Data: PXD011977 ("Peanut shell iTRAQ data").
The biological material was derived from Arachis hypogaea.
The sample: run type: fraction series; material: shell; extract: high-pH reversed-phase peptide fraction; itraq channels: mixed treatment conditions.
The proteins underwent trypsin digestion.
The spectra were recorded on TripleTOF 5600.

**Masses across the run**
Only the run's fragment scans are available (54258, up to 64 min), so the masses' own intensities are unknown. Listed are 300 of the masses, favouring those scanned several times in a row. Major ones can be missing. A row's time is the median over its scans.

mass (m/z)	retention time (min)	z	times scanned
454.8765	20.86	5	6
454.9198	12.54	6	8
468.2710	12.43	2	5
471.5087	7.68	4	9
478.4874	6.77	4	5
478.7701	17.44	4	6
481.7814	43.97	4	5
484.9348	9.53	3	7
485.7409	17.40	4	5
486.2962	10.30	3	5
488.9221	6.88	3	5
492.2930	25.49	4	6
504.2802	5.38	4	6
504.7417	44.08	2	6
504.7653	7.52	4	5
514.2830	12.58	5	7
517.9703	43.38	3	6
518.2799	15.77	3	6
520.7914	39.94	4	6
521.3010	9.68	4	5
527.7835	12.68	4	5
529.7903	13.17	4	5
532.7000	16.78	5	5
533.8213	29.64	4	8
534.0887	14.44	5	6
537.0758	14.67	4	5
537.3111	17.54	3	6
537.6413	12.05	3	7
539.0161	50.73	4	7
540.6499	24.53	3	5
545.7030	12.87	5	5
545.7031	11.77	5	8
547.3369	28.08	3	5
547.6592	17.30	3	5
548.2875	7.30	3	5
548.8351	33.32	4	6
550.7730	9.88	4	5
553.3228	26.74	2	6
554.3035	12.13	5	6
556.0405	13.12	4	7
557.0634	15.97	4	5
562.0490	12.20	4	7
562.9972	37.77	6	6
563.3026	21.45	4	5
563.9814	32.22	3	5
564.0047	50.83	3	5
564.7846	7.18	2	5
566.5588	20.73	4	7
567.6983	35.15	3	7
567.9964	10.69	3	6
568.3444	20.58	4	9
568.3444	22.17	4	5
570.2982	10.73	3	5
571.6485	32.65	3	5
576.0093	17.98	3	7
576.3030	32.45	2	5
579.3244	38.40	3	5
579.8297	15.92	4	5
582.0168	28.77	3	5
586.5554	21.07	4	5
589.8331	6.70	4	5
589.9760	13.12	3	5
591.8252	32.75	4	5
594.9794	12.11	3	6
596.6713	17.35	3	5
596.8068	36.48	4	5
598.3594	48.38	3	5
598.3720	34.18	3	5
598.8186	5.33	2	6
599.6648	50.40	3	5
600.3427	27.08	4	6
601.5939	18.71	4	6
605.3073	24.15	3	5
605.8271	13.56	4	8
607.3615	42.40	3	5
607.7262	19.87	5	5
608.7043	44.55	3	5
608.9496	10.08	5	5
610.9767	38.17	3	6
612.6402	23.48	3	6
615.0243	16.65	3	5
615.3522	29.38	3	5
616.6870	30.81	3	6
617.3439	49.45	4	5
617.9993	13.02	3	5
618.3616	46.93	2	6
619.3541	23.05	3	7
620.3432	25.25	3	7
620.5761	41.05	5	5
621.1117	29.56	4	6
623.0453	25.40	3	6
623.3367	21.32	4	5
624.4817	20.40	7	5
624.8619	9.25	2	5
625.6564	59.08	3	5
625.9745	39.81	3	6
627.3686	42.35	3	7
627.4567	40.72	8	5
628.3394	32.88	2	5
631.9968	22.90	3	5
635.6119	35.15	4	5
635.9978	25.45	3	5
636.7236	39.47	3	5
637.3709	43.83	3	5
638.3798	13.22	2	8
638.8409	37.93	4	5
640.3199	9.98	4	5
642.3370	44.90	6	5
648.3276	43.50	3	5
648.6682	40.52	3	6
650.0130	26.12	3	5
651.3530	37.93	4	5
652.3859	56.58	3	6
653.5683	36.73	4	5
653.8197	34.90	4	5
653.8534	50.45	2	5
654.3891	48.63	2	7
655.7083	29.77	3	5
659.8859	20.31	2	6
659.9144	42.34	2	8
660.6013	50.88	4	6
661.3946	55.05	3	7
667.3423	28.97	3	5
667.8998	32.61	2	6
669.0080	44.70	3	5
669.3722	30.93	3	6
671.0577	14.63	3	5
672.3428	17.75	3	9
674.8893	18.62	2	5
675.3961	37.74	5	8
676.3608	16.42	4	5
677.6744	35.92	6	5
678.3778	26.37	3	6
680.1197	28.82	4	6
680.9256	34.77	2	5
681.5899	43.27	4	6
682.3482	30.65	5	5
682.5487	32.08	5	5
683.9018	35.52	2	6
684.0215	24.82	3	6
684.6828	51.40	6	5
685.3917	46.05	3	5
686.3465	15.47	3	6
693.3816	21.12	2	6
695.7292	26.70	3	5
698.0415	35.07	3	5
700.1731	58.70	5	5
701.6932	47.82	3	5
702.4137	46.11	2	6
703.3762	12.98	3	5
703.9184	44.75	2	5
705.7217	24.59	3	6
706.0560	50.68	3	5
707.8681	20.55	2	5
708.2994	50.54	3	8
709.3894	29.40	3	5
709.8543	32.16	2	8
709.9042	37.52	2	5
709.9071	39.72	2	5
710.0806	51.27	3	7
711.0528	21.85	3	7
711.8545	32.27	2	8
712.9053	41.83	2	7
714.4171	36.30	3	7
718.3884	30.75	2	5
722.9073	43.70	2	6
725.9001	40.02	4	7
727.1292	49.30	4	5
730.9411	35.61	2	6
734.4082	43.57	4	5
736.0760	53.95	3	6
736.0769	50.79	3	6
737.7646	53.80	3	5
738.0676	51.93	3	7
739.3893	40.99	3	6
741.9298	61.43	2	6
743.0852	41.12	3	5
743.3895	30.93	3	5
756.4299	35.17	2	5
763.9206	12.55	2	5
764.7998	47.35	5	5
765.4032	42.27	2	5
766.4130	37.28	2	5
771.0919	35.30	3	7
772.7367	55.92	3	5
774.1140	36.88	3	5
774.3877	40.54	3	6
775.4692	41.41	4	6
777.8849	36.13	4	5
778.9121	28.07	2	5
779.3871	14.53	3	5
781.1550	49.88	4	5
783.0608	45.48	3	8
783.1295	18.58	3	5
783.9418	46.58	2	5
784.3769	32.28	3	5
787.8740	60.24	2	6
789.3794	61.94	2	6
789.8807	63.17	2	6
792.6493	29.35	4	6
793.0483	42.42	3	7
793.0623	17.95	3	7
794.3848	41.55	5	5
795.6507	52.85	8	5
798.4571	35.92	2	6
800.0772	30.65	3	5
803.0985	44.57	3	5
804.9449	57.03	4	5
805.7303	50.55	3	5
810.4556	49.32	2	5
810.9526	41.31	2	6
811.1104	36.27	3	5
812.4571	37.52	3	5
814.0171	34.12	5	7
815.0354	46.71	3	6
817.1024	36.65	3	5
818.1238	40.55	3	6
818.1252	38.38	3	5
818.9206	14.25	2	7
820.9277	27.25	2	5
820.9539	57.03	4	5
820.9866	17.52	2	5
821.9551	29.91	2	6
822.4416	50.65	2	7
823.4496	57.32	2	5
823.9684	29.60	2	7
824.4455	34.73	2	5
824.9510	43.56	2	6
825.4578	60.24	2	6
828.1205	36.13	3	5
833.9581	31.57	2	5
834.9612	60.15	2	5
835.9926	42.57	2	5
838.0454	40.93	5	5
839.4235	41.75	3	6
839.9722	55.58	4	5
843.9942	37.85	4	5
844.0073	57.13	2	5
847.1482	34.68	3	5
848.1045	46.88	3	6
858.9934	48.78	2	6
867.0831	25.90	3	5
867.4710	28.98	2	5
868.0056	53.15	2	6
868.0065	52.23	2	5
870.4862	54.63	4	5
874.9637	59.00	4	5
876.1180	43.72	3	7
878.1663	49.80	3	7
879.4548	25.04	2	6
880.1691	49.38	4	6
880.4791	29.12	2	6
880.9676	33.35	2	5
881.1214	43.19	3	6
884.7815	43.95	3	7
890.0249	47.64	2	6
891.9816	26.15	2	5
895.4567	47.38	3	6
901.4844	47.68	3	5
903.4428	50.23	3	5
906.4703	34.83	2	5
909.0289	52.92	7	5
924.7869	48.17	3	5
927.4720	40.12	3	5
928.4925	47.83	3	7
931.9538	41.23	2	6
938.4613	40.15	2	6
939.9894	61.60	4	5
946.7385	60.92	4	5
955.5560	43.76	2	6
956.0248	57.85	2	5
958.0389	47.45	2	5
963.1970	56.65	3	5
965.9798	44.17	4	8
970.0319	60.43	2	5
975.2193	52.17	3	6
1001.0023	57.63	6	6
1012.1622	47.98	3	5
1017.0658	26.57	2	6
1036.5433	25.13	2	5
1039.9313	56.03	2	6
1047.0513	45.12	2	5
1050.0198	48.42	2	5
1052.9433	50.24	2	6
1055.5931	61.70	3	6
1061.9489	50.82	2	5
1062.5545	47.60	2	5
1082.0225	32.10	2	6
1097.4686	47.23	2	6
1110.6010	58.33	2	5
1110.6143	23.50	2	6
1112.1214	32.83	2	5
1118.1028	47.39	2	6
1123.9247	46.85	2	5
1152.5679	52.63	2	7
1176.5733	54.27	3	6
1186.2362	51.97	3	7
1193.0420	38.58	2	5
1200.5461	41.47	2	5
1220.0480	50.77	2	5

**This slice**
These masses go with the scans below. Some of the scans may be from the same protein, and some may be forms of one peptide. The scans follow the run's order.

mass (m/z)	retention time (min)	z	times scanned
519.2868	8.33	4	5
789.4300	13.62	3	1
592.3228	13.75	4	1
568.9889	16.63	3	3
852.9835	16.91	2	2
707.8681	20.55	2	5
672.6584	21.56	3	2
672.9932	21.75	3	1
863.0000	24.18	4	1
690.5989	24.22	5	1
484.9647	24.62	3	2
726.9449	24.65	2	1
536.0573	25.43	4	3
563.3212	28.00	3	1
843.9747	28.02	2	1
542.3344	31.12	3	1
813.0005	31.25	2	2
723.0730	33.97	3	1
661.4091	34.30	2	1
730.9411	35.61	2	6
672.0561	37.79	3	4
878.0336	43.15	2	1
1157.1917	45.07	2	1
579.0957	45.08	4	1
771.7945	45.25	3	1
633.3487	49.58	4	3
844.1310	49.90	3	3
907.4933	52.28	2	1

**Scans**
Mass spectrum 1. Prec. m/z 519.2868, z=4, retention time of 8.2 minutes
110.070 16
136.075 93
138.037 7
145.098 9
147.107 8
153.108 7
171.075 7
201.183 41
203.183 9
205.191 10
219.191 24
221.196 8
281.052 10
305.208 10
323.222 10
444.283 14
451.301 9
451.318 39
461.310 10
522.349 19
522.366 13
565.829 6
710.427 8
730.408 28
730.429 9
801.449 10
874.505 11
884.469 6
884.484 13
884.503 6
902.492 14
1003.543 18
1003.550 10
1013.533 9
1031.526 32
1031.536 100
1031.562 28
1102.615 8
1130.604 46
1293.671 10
Peak identities:
mz,ion
136.075,Imm-Y
305.208,whole tag
451.318,y1
461.310,b1
522.349,y2
710.427,y4
730.408,b4
801.449,b5
884.484,b6-H2O
902.492,b6
1003.543,a7
1013.533,b7-H2O
1031.536,b7
1130.604,b8
1293.671,b9
Peptide candidates:
1) [iTRAQ8plex]-RPGDATEVYASTAK[iTRAQ8plex] (confidence 0.99)

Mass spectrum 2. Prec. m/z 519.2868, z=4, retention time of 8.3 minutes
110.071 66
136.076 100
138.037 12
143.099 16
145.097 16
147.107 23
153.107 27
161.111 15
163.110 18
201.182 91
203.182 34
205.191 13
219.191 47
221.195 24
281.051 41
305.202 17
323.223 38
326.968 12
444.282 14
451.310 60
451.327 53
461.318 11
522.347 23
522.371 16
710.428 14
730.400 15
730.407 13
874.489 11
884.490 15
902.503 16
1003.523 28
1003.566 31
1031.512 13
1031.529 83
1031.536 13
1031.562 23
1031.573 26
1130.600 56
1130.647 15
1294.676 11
Same precursor as scan 1 and at about the same time. Shared peaks include scan 1's b1, b4, b6, b7, b8, y1, y2 and y4.
Peak identities:
mz,ion
136.076,Imm-Y
451.310,y1
461.318,b1
522.347,y2
710.428,y4
730.407,b4
884.490,b6-H2O
902.503,b6
1031.536,b7
1130.600,b8
Peptide candidates:
1) [iTRAQ8plex]-RPGDATEVYASTAK[iTRAQ8plex] (confidence 0.99)

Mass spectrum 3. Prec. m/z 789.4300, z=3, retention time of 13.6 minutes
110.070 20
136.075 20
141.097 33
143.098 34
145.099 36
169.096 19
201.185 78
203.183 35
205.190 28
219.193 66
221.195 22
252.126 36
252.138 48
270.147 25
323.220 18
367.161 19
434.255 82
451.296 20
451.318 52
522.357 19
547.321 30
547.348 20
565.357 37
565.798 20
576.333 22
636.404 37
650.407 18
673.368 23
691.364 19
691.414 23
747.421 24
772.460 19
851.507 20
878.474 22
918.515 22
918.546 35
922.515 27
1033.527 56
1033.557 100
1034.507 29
Peak identities:
mz,ion
270.147,PAT internal
434.255,b1
451.318,y1
547.348,b2
565.357,y2
636.404,y3
747.421,y4-NH3
772.460,b5-H2O
918.515,b6
922.515,y6
1033.557,b7
Peptide candidates:
1) [iTRAQ8plex]-EIGSVQDPATAAASQANK[iTRAQ8plex] (confidence 0.90)

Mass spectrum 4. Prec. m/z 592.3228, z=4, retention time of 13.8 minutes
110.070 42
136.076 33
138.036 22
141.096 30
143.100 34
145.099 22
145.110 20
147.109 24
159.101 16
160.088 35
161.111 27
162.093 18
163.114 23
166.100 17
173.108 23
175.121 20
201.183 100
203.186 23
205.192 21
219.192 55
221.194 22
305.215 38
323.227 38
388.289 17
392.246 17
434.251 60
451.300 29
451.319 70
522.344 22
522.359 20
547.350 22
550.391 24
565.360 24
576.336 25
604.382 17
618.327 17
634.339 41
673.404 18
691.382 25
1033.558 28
The same neutral mass as scan 3, in a different charge state and at about the same time. Recurring here: that scan's b1, b2, b7, y1 and y2.
Peak identities:
mz,ion
305.215,whole tag
434.251,b1
451.319,y1
547.350,b2
565.360,y2
691.382,b4
1033.558,b7
Peptide candidates:
1) [iTRAQ8plex]-EIGSVQDPATAAASQANK[iTRAQ8plex] (confidence 0.90)

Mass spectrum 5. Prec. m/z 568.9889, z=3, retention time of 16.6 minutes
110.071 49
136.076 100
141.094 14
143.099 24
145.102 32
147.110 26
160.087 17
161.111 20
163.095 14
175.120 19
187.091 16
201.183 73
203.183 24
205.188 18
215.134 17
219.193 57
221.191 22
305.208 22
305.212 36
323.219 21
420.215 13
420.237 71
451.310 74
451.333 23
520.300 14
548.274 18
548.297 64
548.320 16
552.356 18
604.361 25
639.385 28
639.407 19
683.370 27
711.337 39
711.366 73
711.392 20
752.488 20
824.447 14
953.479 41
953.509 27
Peak identities:
mz,ion
136.076,Imm-Y
305.212,whole tag
420.237,b1
451.310,y1
520.300,a2
548.297,b2
552.356,y2
639.407,y3
683.370,a3
711.366,b3
752.488,y4
824.447,b4
953.479,b5
Peptide candidates:
1) [iTRAQ8plex]-DQYLEISTK[iTRAQ8plex] (confidence 0.99)

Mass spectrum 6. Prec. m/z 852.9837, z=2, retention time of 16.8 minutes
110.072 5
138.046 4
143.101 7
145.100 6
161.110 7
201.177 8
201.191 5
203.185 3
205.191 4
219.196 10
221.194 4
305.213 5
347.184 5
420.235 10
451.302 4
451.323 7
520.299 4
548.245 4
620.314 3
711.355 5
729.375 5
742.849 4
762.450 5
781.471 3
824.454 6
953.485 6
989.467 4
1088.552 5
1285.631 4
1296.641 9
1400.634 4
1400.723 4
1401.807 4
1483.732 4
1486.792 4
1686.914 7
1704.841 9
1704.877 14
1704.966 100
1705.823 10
The same neutral mass as scan 5, at another charge and at about the same time. The peaks in common include that scan's b1, b3, b4 and b5.
Peak identities:
mz,ion
305.213,whole tag
420.235,b1
451.323,y1
520.299,a2
711.355,b3
824.454,b4
953.485,b5
1704.966,precursor
Peptide candidates:
1) [iTRAQ8plex]-DQYLEISTK[iTRAQ8plex] (confidence 0.90)

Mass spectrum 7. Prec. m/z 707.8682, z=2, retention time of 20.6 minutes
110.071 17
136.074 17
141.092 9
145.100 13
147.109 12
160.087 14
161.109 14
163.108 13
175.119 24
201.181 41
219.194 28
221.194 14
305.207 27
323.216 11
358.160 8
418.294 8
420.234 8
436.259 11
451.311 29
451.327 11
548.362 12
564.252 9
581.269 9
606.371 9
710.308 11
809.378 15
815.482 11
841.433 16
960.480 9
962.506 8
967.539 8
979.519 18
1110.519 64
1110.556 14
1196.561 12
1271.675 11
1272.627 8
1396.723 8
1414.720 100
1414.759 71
Peak identities:
mz,ion
136.074,Imm-Y
175.119,y1
436.259,b1
581.269,y4
710.308,y5
809.378,y6
Peptide candidates:
1) [iTRAQ8plex]-MGIVENYER (confidence 0.90)

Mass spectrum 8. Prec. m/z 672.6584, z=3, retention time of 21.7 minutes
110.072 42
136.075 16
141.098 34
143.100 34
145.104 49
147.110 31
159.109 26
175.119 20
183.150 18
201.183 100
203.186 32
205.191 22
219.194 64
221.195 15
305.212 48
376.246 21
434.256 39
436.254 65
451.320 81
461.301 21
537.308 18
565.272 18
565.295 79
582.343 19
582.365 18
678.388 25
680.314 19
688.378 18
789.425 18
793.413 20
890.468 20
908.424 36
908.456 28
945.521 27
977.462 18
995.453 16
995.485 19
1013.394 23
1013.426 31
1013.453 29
Peak identities:
mz,ion
175.119,y1
305.212,whole tag
434.256,b1
537.308,a2
565.295,b2
680.314,b3
688.378,y6
789.425,y7
890.468,y8
1013.426,b6
Peptide candidates:
1) [iTRAQ8plex]-EMDSMDITTNAINTR (confidence 0.99)

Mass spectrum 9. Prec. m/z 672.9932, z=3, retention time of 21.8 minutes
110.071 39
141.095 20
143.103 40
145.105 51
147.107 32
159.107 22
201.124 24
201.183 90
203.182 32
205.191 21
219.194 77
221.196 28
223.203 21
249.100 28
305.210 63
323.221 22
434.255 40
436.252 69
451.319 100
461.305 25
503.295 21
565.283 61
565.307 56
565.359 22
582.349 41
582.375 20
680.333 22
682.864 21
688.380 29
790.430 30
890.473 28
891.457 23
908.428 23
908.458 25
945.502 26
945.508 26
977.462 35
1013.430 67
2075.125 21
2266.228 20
Peak identities:
mz,ion
434.255,b1
503.295,y4
565.307,b2
680.333,b3
688.380,y6
890.473,y8
1013.430,b6
Peptide candidates:
1) [iTRAQ8plex]-EMDSMDITTNAINTR at M+1 (confidence 0.99)

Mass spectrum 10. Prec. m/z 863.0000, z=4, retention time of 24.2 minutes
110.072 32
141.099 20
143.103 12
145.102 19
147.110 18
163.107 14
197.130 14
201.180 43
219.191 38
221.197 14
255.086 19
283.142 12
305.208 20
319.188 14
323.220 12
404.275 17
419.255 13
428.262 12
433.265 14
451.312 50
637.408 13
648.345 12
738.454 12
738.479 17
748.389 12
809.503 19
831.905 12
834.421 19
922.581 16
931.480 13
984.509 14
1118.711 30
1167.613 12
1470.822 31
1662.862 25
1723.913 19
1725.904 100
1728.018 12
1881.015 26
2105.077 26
Peak identities:
mz,ion
110.072,Imm-H
305.208,whole tag
419.255,b1
451.312,y1
637.408,y3
738.454,y4
809.503,y5
834.421,b5
922.581,y6
984.509,b13^2
1118.711,y8
1470.822,b8
1881.015,b12
2105.077,b14
Peptide candidates:
1) [iTRAQ8plex]-NVNSDGFK[iTRAQ8plex]PNAQSHLLPVLATSVK[iTRAQ8plex] (confidence 0.99)

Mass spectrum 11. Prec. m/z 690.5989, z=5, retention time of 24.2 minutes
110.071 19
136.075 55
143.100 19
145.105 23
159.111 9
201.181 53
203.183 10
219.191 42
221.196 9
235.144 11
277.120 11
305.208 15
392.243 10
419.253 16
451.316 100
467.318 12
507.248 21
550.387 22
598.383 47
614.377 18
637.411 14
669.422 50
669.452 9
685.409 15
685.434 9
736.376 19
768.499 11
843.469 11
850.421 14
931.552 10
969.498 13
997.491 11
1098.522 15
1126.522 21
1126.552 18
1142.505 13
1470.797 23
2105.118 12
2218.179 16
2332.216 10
Same neutral mass as scan 10, at another charge and at about the same time. Shared peaks include that scan's b1, b8, b14, y1 and y3.
Peak identities:
mz,ion
110.071,Imm-H
419.253,b1
451.316,y1
550.387,y2
637.411,y3
1470.797,b8
2105.118,b14
2218.179,b15
Peptide candidates:
1) [iTRAQ8plex]-NVNSDGFK[iTRAQ8plex]PNAQSHLLPVLATSVK[iTRAQ8plex] (confidence 0.90)

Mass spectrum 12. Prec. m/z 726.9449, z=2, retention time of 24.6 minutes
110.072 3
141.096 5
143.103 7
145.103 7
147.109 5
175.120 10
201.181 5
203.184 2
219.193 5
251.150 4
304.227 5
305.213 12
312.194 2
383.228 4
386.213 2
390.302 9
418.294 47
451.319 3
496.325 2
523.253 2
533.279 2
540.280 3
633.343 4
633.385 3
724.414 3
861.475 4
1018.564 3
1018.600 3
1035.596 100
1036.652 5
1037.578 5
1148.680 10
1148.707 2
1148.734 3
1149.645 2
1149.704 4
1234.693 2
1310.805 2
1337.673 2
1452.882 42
Peak identities:
mz,ion
110.072,Imm-H
175.120,y1
251.150,IH internal
305.213,whole tag
312.194,PTL internal
383.228,PTLA internal
390.302,a1
418.294,b1
523.253,y4-NH3
540.280,y4
724.414,y6
1018.564,y9-NH3
1035.596,y9
1452.882,precursor
Peptide candidates:
1) [iTRAQ8plex]-IPTLAIHLDR (confidence 0.90)

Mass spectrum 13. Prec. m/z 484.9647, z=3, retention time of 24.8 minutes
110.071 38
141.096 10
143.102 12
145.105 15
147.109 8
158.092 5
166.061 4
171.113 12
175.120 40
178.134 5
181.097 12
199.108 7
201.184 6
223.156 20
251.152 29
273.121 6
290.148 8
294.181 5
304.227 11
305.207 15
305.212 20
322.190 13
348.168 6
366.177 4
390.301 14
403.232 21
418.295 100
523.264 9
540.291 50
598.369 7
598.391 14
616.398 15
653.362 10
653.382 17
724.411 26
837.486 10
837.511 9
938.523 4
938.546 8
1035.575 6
Same neutral mass as scan 12, at another charge and at about the same time. Recurring here: scan 12's b1, y1, y4 and y6.
Peak identities:
mz,ion
110.071,Imm-H
158.092,y1-NH3
171.113,PT-CO internal
175.120,y1
181.097,PT-H2O internal
199.108,PT internal
223.156,IH-CO internal
251.152,IH internal
273.121,y2-NH3
290.148,y2
305.212,whole tag
322.190,AIH internal
366.177,HLD internal
390.301,a1
403.232,y3
418.295,b1
523.264,y4-NH3
540.291,y4
598.391,b3-H2O
616.398,b3
653.382,y5
724.411,y6
837.486,y7
938.546,y8
Peptide candidates:
1) [iTRAQ8plex]-IPTLAIHLDR (confidence 0.99)

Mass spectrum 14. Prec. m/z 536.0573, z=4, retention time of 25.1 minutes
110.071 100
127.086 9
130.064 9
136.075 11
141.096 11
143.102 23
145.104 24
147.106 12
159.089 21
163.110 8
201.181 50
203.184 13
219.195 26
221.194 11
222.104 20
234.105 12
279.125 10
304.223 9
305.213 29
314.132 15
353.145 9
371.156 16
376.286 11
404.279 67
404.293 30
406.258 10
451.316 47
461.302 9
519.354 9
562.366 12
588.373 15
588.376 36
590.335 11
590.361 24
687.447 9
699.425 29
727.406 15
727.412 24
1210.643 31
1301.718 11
Peak identities:
mz,ion
110.071,Imm-H
159.089,Imm-W
305.213,whole tag
314.132,PTD internal
371.156,GPTD internal
376.286,a1
404.279,b1
451.316,y1
562.366,a2
588.376,y2
590.361,b2
687.447,y3
699.425,a3
727.412,b3
1210.643,b8
1301.718,y9
Peptide candidates:
1) [iTRAQ8plex]-VWHIGPTDLMVHK[iTRAQ8plex] (confidence 0.99)

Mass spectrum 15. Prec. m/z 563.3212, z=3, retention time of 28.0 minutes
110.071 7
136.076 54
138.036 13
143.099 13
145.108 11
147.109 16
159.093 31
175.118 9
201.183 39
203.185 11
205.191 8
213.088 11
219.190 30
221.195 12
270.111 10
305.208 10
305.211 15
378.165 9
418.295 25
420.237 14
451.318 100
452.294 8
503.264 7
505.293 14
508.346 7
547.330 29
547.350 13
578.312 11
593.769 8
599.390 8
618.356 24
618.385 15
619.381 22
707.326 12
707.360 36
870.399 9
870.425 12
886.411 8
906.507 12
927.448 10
Peak identities:
mz,ion
305.211,whole tag
418.295,b1
451.318,y1
547.330,b2
618.385,b3
Peptide candidates:
1) [iTRAQ8plex]-LEAINDEFK[iTRAQ8plex] at M+1 (confidence 0.85)
2) [iTRAQ8plex]-LEAIN[Deamidated]DEFK[iTRAQ8plex] (confidence 0.10)
The extra dalton could be deamidation or an isotope peak.

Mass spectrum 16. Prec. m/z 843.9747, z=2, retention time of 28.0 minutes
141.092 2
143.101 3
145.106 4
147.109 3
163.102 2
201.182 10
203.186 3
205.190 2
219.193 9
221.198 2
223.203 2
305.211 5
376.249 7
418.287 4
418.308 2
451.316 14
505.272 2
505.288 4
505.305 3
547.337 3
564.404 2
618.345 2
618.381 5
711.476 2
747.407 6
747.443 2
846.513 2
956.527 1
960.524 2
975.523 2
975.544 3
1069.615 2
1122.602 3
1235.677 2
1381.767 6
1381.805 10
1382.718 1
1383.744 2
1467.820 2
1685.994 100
Peak identities:
mz,ion
305.211,whole tag
451.316,y1
547.337,b2
618.381,b3
960.524,b6
1122.602,y7-H2O
Peptide candidates:
1) [iTRAQ8plex]-LEAINDEFK[iTRAQ8plex] (confidence 0.90)

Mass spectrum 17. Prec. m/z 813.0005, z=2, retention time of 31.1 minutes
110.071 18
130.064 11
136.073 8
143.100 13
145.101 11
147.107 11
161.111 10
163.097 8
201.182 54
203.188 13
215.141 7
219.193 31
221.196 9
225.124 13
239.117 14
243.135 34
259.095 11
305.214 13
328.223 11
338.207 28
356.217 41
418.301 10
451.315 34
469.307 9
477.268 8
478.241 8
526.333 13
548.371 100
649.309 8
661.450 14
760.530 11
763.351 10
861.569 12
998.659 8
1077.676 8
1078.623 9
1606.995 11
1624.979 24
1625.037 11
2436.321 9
Peak identities:
mz,ion
110.071,Imm-H
215.141,a2
225.124,b2-H2O
243.135,b2
305.214,whole tag
328.223,a3
338.207,b3-H2O
356.217,b3
451.315,y1
469.307,b4
526.333,b5
548.371,y2
661.450,y3
760.530,y4
861.569,y5
Peptide candidates:
1) [Acetyl]-VTILGTHTVIPK[iTRAQ8plex] (confidence 0.99)

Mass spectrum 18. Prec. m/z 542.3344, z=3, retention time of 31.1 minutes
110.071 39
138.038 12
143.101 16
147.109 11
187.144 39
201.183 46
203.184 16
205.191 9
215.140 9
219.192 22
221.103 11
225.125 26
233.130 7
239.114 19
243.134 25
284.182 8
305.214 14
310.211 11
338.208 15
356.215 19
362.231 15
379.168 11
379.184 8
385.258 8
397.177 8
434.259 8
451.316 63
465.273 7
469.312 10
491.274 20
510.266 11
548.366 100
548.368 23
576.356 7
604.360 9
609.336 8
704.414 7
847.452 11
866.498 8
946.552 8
The same neutral mass as scan 17, in a different charge state and at about the same time. Recurring here: that scan's b2, b3, y1 and y2.
Peak identities:
mz,ion
110.071,Imm-H
215.140,a2
225.125,b2-H2O
243.134,b2
305.214,whole tag
310.211,VIP internal
338.208,b3-H2O
356.215,b3
451.316,y1
548.368,y2
847.452,b8-H2O
946.552,b9-H2O
Peptide candidates:
1) [Acetyl]-VTILGTHTVIPK[iTRAQ8plex] (confidence 0.90)

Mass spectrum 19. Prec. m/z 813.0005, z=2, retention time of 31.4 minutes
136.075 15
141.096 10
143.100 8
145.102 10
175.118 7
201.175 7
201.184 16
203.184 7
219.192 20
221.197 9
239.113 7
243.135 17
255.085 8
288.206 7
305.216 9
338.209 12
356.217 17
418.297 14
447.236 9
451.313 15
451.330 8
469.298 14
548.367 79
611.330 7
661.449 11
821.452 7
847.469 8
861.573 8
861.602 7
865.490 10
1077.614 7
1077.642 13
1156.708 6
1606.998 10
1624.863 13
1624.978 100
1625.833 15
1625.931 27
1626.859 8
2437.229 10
The same precursor as scan 17 and at about the same time. Shared peaks include that scan's b2, b3, b4, y1, y2, y3 and y5.
Peak identities:
mz,ion
243.135,b2
338.209,b3-H2O
356.217,b3
451.313,y1
469.298,b4
548.367,y2
661.449,y3
847.469,b8-H2O
861.573,y5
865.490,b8
1077.642,b10
1156.708,y8
Peptide candidates:
1) [Acetyl]-VTILGTHTVIPK[iTRAQ8plex] (confidence 0.99)

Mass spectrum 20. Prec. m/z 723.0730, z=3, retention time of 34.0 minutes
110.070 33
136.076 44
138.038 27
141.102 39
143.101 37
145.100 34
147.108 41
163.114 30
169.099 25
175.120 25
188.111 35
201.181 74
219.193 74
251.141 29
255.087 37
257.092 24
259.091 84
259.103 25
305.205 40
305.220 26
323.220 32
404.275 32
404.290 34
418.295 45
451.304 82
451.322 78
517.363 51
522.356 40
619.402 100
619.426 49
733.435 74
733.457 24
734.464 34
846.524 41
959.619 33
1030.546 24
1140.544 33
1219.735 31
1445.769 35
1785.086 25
Peak identities:
mz,ion
404.275,b1
451.322,y1
517.363,b2
522.356,y2
619.402,y3
733.435,b4
846.524,b5
959.619,b6
Peptide candidates:
1) [iTRAQ8plex]-VLTDIIQDDTEPAK[iTRAQ8plex] at M+1 (confidence 0.90)
2) [iTRAQ8plex]-VLTDIIQ[Deamidated]DDTEPAK[iTRAQ8plex] (confidence 0.05)
The extra dalton could be deamidation or an isotope peak.

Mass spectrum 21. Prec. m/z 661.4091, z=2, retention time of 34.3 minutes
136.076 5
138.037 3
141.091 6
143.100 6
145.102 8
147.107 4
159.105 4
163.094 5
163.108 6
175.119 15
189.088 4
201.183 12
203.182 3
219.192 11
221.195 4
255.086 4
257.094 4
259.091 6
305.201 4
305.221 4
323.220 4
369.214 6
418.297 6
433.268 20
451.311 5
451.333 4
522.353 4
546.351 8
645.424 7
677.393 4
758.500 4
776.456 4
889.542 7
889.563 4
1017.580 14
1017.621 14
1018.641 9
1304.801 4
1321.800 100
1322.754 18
Peak identities:
mz,ion
175.119,y1
433.268,b1
546.351,b2
645.424,b3
677.393,y5
758.500,b4
776.456,y6
889.542,y7
1321.800,precursor
Peptide candidates:
1) [iTRAQ8plex]-QLVLFIER (confidence 0.99)

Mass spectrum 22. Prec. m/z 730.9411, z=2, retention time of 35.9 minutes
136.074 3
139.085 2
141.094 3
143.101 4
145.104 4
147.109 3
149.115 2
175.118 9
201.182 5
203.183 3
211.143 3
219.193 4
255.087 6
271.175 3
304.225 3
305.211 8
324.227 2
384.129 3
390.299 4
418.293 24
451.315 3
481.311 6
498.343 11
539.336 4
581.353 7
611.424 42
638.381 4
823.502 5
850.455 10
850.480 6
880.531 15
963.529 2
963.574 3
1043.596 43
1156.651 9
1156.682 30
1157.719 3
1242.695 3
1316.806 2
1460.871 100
Peak identities:
mz,ion
136.074,Imm-Y
175.118,y1
211.143,IP internal
271.175,y2-NH3
305.211,whole tag
324.227,IPL internal
390.299,a1
418.293,b1
481.311,y4-NH3
498.343,y4
581.353,b2
611.424,y5
638.381,b3
823.502,y7
850.455,b5
880.531,y8
963.529,b6
1043.596,y9
1460.871,precursor
Peptide candidates:
1) [iTRAQ8plex]-IYGPDIPLLR (confidence 0.99)

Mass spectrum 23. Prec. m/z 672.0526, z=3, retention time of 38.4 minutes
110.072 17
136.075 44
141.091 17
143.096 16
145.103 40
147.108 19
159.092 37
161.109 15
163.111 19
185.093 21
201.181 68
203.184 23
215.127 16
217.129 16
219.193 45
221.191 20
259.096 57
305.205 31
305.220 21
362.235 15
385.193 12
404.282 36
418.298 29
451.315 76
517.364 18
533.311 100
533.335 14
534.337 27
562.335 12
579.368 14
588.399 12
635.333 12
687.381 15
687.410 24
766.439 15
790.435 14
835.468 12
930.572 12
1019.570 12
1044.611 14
Peak identities:
mz,ion
404.282,b1
451.315,y1
517.364,b2
579.368,y2
588.399,b3
930.572,b7
1044.611,b8
Peptide candidates:
1) [iTRAQ8plex]-VLAN[Deamidated]GGINFPFQK[iTRAQ8plex] (confidence 0.70)
2) [iTRAQ8plex]-VLANGGIN[Deamidated]FPFQK[iTRAQ8plex] (confidence 0.25)
The peaks do not settle the modification site.

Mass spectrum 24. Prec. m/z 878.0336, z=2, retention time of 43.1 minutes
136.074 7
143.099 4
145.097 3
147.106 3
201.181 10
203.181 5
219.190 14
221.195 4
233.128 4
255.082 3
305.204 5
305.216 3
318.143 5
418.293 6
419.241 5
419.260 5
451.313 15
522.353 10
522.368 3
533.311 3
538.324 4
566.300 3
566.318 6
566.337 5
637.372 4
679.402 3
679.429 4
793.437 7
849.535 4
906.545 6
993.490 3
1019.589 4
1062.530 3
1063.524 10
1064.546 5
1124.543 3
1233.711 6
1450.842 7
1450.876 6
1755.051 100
Peak identities:
mz,ion
419.260,b1
451.313,y1
522.353,y2
538.324,a2
566.318,b2
637.372,y3
679.402,b3
793.437,b4
849.535,y5
906.545,b5
1233.711,b8
1755.051,precursor
Peptide candidates:
1) [iTRAQ8plex]-NFLNILVDAK[iTRAQ8plex] (confidence 0.99)

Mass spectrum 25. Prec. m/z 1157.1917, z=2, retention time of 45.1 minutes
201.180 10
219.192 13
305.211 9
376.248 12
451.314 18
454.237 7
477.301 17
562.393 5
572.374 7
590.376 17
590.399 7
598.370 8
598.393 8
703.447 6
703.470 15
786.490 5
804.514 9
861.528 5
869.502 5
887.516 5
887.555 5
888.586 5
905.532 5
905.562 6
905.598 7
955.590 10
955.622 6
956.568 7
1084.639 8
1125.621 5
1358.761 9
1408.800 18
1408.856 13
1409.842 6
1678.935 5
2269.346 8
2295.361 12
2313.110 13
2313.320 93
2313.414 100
Peak identities:
mz,ion
305.211,whole tag
376.248,b1
451.314,y1
477.301,b2
562.393,a3
572.374,b3-H2O
590.376,b3
598.393,y2
703.470,b4
786.490,b5-H2O
804.514,b5
887.555,b6-H2O
905.562,b6
955.590,y5
1084.639,y6
1358.761,b10
1408.800,y9
Peptide candidates:
1) [iTRAQ8plex]-ATIITTPINEPFIFK[iTRAQ8plex] (confidence 0.99)

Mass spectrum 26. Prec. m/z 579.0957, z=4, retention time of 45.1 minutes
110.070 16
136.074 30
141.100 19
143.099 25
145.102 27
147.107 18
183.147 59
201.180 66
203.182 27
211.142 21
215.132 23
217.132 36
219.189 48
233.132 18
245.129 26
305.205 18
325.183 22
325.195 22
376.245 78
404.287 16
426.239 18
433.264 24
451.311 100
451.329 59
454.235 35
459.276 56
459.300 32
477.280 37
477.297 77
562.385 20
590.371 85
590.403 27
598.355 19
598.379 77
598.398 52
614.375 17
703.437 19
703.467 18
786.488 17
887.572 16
The same neutral mass as scan 25, at another charge and at about the same time. Recurring here: that scan's b1, b2, b3, b4, y1 and y2.
Peak identities:
mz,ion
325.183,PIN internal
376.245,b1
451.311,y1
459.276,b2-H2O
477.297,b2
562.385,a3
590.371,b3
598.379,y2
703.467,b4
786.488,b5-H2O
Peptide candidates:
1) [iTRAQ8plex]-ATIITTPINEPFIFK[iTRAQ8plex] (confidence 0.90)

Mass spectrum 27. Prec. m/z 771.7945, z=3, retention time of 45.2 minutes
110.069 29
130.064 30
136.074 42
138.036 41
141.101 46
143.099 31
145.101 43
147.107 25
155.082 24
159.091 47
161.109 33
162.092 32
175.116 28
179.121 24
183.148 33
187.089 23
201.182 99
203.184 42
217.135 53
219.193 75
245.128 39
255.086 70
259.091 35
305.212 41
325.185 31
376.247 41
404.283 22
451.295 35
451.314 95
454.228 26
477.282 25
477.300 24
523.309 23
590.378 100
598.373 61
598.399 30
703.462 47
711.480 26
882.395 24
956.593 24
Same neutral mass as scan 25, at another charge and at about the same time. Recurring here: that scan's b1, b2, b3, b4 and y1.
Peak identities:
mz,ion
305.212,whole tag
325.185,PIN internal
376.247,b1
451.314,y1
454.228,PINE internal
477.300,b2
590.378,b3
598.373,y2
703.462,b4
Peptide candidates:
1) [iTRAQ8plex]-ATIITTPINEPFIFK[iTRAQ8plex] (confidence 0.90)

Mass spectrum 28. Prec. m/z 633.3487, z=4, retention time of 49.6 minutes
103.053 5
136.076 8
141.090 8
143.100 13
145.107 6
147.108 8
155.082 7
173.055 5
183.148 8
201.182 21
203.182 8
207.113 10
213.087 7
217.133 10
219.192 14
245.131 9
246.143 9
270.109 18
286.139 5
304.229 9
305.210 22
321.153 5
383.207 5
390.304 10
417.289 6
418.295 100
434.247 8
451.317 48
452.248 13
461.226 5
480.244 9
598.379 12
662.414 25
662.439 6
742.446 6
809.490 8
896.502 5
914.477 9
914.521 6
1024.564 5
Peak identities:
mz,ion
155.082,GP internal
173.055,DG internal
213.087,PD internal
270.109,PDG internal
286.139,IGN[Deamidated] internal
305.210,whole tag
390.304,a1
418.295,b1
451.317,y1
480.244,PDGPL internal
598.379,y2
662.414,b3
742.446,y4
809.490,b4
896.502,b5
914.477,y6
1024.564,b6
Peptide candidates:
1) [iTRAQ8plex]-LPFFSQPDGPLIGN[Deamidated]GSFK[iTRAQ8plex] (confidence 0.95)

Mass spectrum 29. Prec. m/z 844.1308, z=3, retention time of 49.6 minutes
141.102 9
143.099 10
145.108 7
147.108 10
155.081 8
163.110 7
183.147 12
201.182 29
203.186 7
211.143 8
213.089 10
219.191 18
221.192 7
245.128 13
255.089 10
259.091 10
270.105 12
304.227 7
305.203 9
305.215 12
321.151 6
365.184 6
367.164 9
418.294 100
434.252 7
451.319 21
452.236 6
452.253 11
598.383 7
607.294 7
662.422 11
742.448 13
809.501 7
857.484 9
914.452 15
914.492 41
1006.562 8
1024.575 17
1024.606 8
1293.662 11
Same neutral mass as scan 28, at another charge and at about the same time. Recurring here: that scan's b1, b3, b4, b6, y1, y2, y4 and y6.
Peak identities:
mz,ion
155.081,GP internal
211.143,PL internal
213.089,PD internal
245.128,PF internal
305.215,whole tag
367.164,PDGP internal
418.294,b1
451.319,y1
598.383,y2
662.422,b3
742.448,y4
809.501,b4
857.484,y5
914.492,y6
1006.562,b6-H2O
1024.575,b6
1293.662,b9
Peptide candidates:
1) [iTRAQ8plex]-LPFFSQPDGPLIGN[Deamidated]GSFK[iTRAQ8plex] (confidence 0.98)

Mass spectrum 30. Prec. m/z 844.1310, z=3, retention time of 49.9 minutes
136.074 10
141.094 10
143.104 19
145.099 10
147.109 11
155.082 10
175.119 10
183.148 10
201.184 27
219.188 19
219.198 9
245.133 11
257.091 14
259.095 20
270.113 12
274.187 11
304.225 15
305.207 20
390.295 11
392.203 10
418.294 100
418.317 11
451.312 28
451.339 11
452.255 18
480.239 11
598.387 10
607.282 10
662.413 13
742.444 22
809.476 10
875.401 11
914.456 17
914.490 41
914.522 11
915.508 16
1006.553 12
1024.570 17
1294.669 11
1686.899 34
The same precursor as scan 29 and at about the same time. Recurring here: that scan's b1, b3, b6, y1, y2, y4 and y6.
Peak identities:
mz,ion
390.295,a1
418.294,b1
451.312,y1
480.239,PDGPL internal
598.387,y2
607.282,PFFSQ internal
662.413,b3
742.444,y4
809.476,b4
914.490,y6
1006.553,b6-H2O
1024.570,b6
Peptide candidates:
1) [iTRAQ8plex]-LPFFSQPDGPLIGN[Deamidated]GSFK[iTRAQ8plex] (confidence 0.90)

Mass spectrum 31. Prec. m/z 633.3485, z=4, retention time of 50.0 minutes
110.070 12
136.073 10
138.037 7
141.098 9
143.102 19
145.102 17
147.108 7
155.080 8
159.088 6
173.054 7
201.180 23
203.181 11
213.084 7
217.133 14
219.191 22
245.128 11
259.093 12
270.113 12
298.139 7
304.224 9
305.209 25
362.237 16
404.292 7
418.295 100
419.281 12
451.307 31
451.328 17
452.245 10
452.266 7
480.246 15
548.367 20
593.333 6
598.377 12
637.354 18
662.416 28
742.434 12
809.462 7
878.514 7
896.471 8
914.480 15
The same precursor as scan 28 and at about the same time. The peaks in common include that scan's b1, b3, y1, y2, y4 and y6.
Peak identities:
mz,ion
305.209,whole tag
418.295,b1
451.307,y1
598.377,y2
662.416,b3
742.434,y4
878.514,b5-H2O
896.471,y6-H2O
914.480,y6
Peptide candidates:
1) [iTRAQ8plex]-LPFFSQPDGPLIGN[Deamidated]GSFK[iTRAQ8plex] (confidence 0.85)

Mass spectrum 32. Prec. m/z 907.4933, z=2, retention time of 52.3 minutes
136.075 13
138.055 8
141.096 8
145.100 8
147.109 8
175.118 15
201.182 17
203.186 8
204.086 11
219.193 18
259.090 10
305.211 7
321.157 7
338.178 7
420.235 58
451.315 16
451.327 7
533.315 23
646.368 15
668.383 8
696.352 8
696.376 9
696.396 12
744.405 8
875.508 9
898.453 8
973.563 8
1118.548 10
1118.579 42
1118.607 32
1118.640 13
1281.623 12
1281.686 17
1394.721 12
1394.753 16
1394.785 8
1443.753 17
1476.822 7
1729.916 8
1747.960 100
Peak identities:
mz,ion
136.075,Imm-Y
175.118,y1
305.211,whole tag
321.157,y2-NH3
338.178,y2
420.235,b1
533.315,b2
668.383,a3
696.396,b3
1118.607,y9
1281.686,y10
1394.753,y11
1476.822,b10
Peptide candidates:
1) [iTRAQ8plex]-DIYPLWALAEYR (confidence 0.90)

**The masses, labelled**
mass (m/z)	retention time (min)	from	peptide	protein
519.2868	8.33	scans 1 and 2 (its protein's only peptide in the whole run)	[iTRAQ8plex]-RPGDATEVYASTAK[iTRAQ8plex]	UDP-glucose 4-epimerase (A0A445DTQ4) (rests on one peptide)
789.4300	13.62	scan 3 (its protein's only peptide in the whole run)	[iTRAQ8plex]-EIGSVQDPATAAASQANK[iTRAQ8plex]	RRM domain-containing protein (A0A444ZTK8) (rests on one peptide)
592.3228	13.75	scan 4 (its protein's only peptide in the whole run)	[iTRAQ8plex]-EIGSVQDPATAAASQANK[iTRAQ8plex]	RRM domain-containing protein (A0A444ZTK8) (rests on one peptide)
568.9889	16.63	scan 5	[iTRAQ8plex]-DQYLEISTK[iTRAQ8plex]	Alpha-xylosidase (A0A445D029)
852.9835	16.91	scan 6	[iTRAQ8plex]-DQYLEISTK[iTRAQ8plex]	Alpha-xylosidase (A0A445D029)
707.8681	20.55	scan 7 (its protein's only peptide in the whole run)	[iTRAQ8plex]-MGIVENYER	Ubiquitin-like modifier-activating enzyme 5 (A0A444XBY6) (rests on one peptide)
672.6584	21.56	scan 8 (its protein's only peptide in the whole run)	[iTRAQ8plex]-EMDSMDITTNAINTR	Phytochrome (A0A444XJ09) (rests on one peptide)
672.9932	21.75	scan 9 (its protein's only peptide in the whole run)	[iTRAQ8plex]-EMDSMDITTNAINTR at M+1	Phytochrome (A0A444XJ09) (rests on one peptide)
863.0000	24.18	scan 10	[iTRAQ8plex]-NVNSDGFK[iTRAQ8plex]PNAQSHLLPVLATSVK[iTRAQ8plex]	Aspartyl aminopeptidase (A0A445ATI1)
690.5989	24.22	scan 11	[iTRAQ8plex]-NVNSDGFK[iTRAQ8plex]PNAQSHLLPVLATSVK[iTRAQ8plex]	Aspartyl aminopeptidase (A0A445ATI1)
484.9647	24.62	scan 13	[iTRAQ8plex]-IPTLAIHLDR	Aspartyl aminopeptidase (A0A445ATI1)
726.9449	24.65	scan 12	[iTRAQ8plex]-IPTLAIHLDR	Aspartyl aminopeptidase (A0A445ATI1)
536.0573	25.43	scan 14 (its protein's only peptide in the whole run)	[iTRAQ8plex]-VWHIGPTDLMVHK[iTRAQ8plex]	Glycosyltransferase (A0A444XIE1) (rests on one peptide)
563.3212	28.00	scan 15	[iTRAQ8plex]-LEAINDEFK[iTRAQ8plex] at M+1	Succinate dehydrogenase [ubiquinone] iron-sulfur subunit, mitochondrial (A0A444YT04)
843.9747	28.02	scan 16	[iTRAQ8plex]-LEAINDEFK[iTRAQ8plex]	Succinate dehydrogenase [ubiquinone] iron-sulfur subunit, mitochondrial (A0A444YT04)
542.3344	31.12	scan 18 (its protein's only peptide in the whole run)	[Acetyl]-VTILGTHTVIPK[iTRAQ8plex]	Spermidine hydroxycinnamoyl transferase (A0A444Z027) (rests on one peptide)
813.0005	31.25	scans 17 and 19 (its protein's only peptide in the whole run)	[Acetyl]-VTILGTHTVIPK[iTRAQ8plex]	Spermidine hydroxycinnamoyl transferase (A0A444Z027) (rests on one peptide)
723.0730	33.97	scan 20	[iTRAQ8plex]-VLTDIIQDDTEPAK[iTRAQ8plex] at M+1	Tripeptidyl-peptidase 2 (A0A445BG52)
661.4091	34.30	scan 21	[iTRAQ8plex]-QLVLFIER	Tripeptidyl-peptidase 2 (A0A445BG52)
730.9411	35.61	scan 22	[iTRAQ8plex]-IYGPDIPLLR	Alpha-xylosidase (A0A445D029)
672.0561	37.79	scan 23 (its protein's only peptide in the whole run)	[iTRAQ8plex]-VLAN[Deamidated]GGINFPFQK[iTRAQ8plex] (site uncertain)	O-methyltransferase domain-containing protein (A0A445ARY4) (rests on one peptide)
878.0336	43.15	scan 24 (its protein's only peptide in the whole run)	[iTRAQ8plex]-NFLNILVDAK[iTRAQ8plex]	ATP synthase delta chain (A0A445ATN6) (rests on one peptide)
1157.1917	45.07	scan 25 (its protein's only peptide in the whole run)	[iTRAQ8plex]-ATIITTPINEPFIFK[iTRAQ8plex]	Glycosyltransferase (A0A445EBP1) (rests on one peptide)
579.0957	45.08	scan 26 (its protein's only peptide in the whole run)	[iTRAQ8plex]-ATIITTPINEPFIFK[iTRAQ8plex]	Glycosyltransferase (A0A445EBP1) (rests on one peptide)
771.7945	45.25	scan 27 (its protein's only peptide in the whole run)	[iTRAQ8plex]-ATIITTPINEPFIFK[iTRAQ8plex]	Glycosyltransferase (A0A445EBP1) (rests on one peptide)
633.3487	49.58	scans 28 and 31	[iTRAQ8plex]-LPFFSQPDGPLIGN[Deamidated]GSFK[iTRAQ8plex]	Tripeptidyl-peptidase 2 (A0A445BG52)
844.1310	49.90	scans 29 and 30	[iTRAQ8plex]-LPFFSQPDGPLIGN[Deamidated]GSFK[iTRAQ8plex]	Tripeptidyl-peptidase 2 (A0A445BG52)
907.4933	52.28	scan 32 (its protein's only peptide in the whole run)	[iTRAQ8plex]-DIYPLWALAEYR	Terpene cyclase/mutase family member (A0A444ZB23) (rests on one peptide)

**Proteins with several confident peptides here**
- Scans 5, 6 and 22: 2 peptides of Alpha-xylosidase (Ahy_A05g022241, A0A445D029). These scans cover residues 61-70 and 167-175 of its 944 residues.
- Scans 10, 11, 12 and 13: 2 peptides of Aspartyl aminopeptidase (Ahy_B01g054211, A0A445ATI1). These scans cover residues 160-193 of its 484 residues.
- Scans 20, 21, 28, 29, 30 and 31: 3 peptides of Tripeptidyl-peptidase 2 (Ahy_A09g042494, A0A445BG52). These scans cover residues 1028-1035, 1045-1062 and 1340-1353 of its 1391 residues.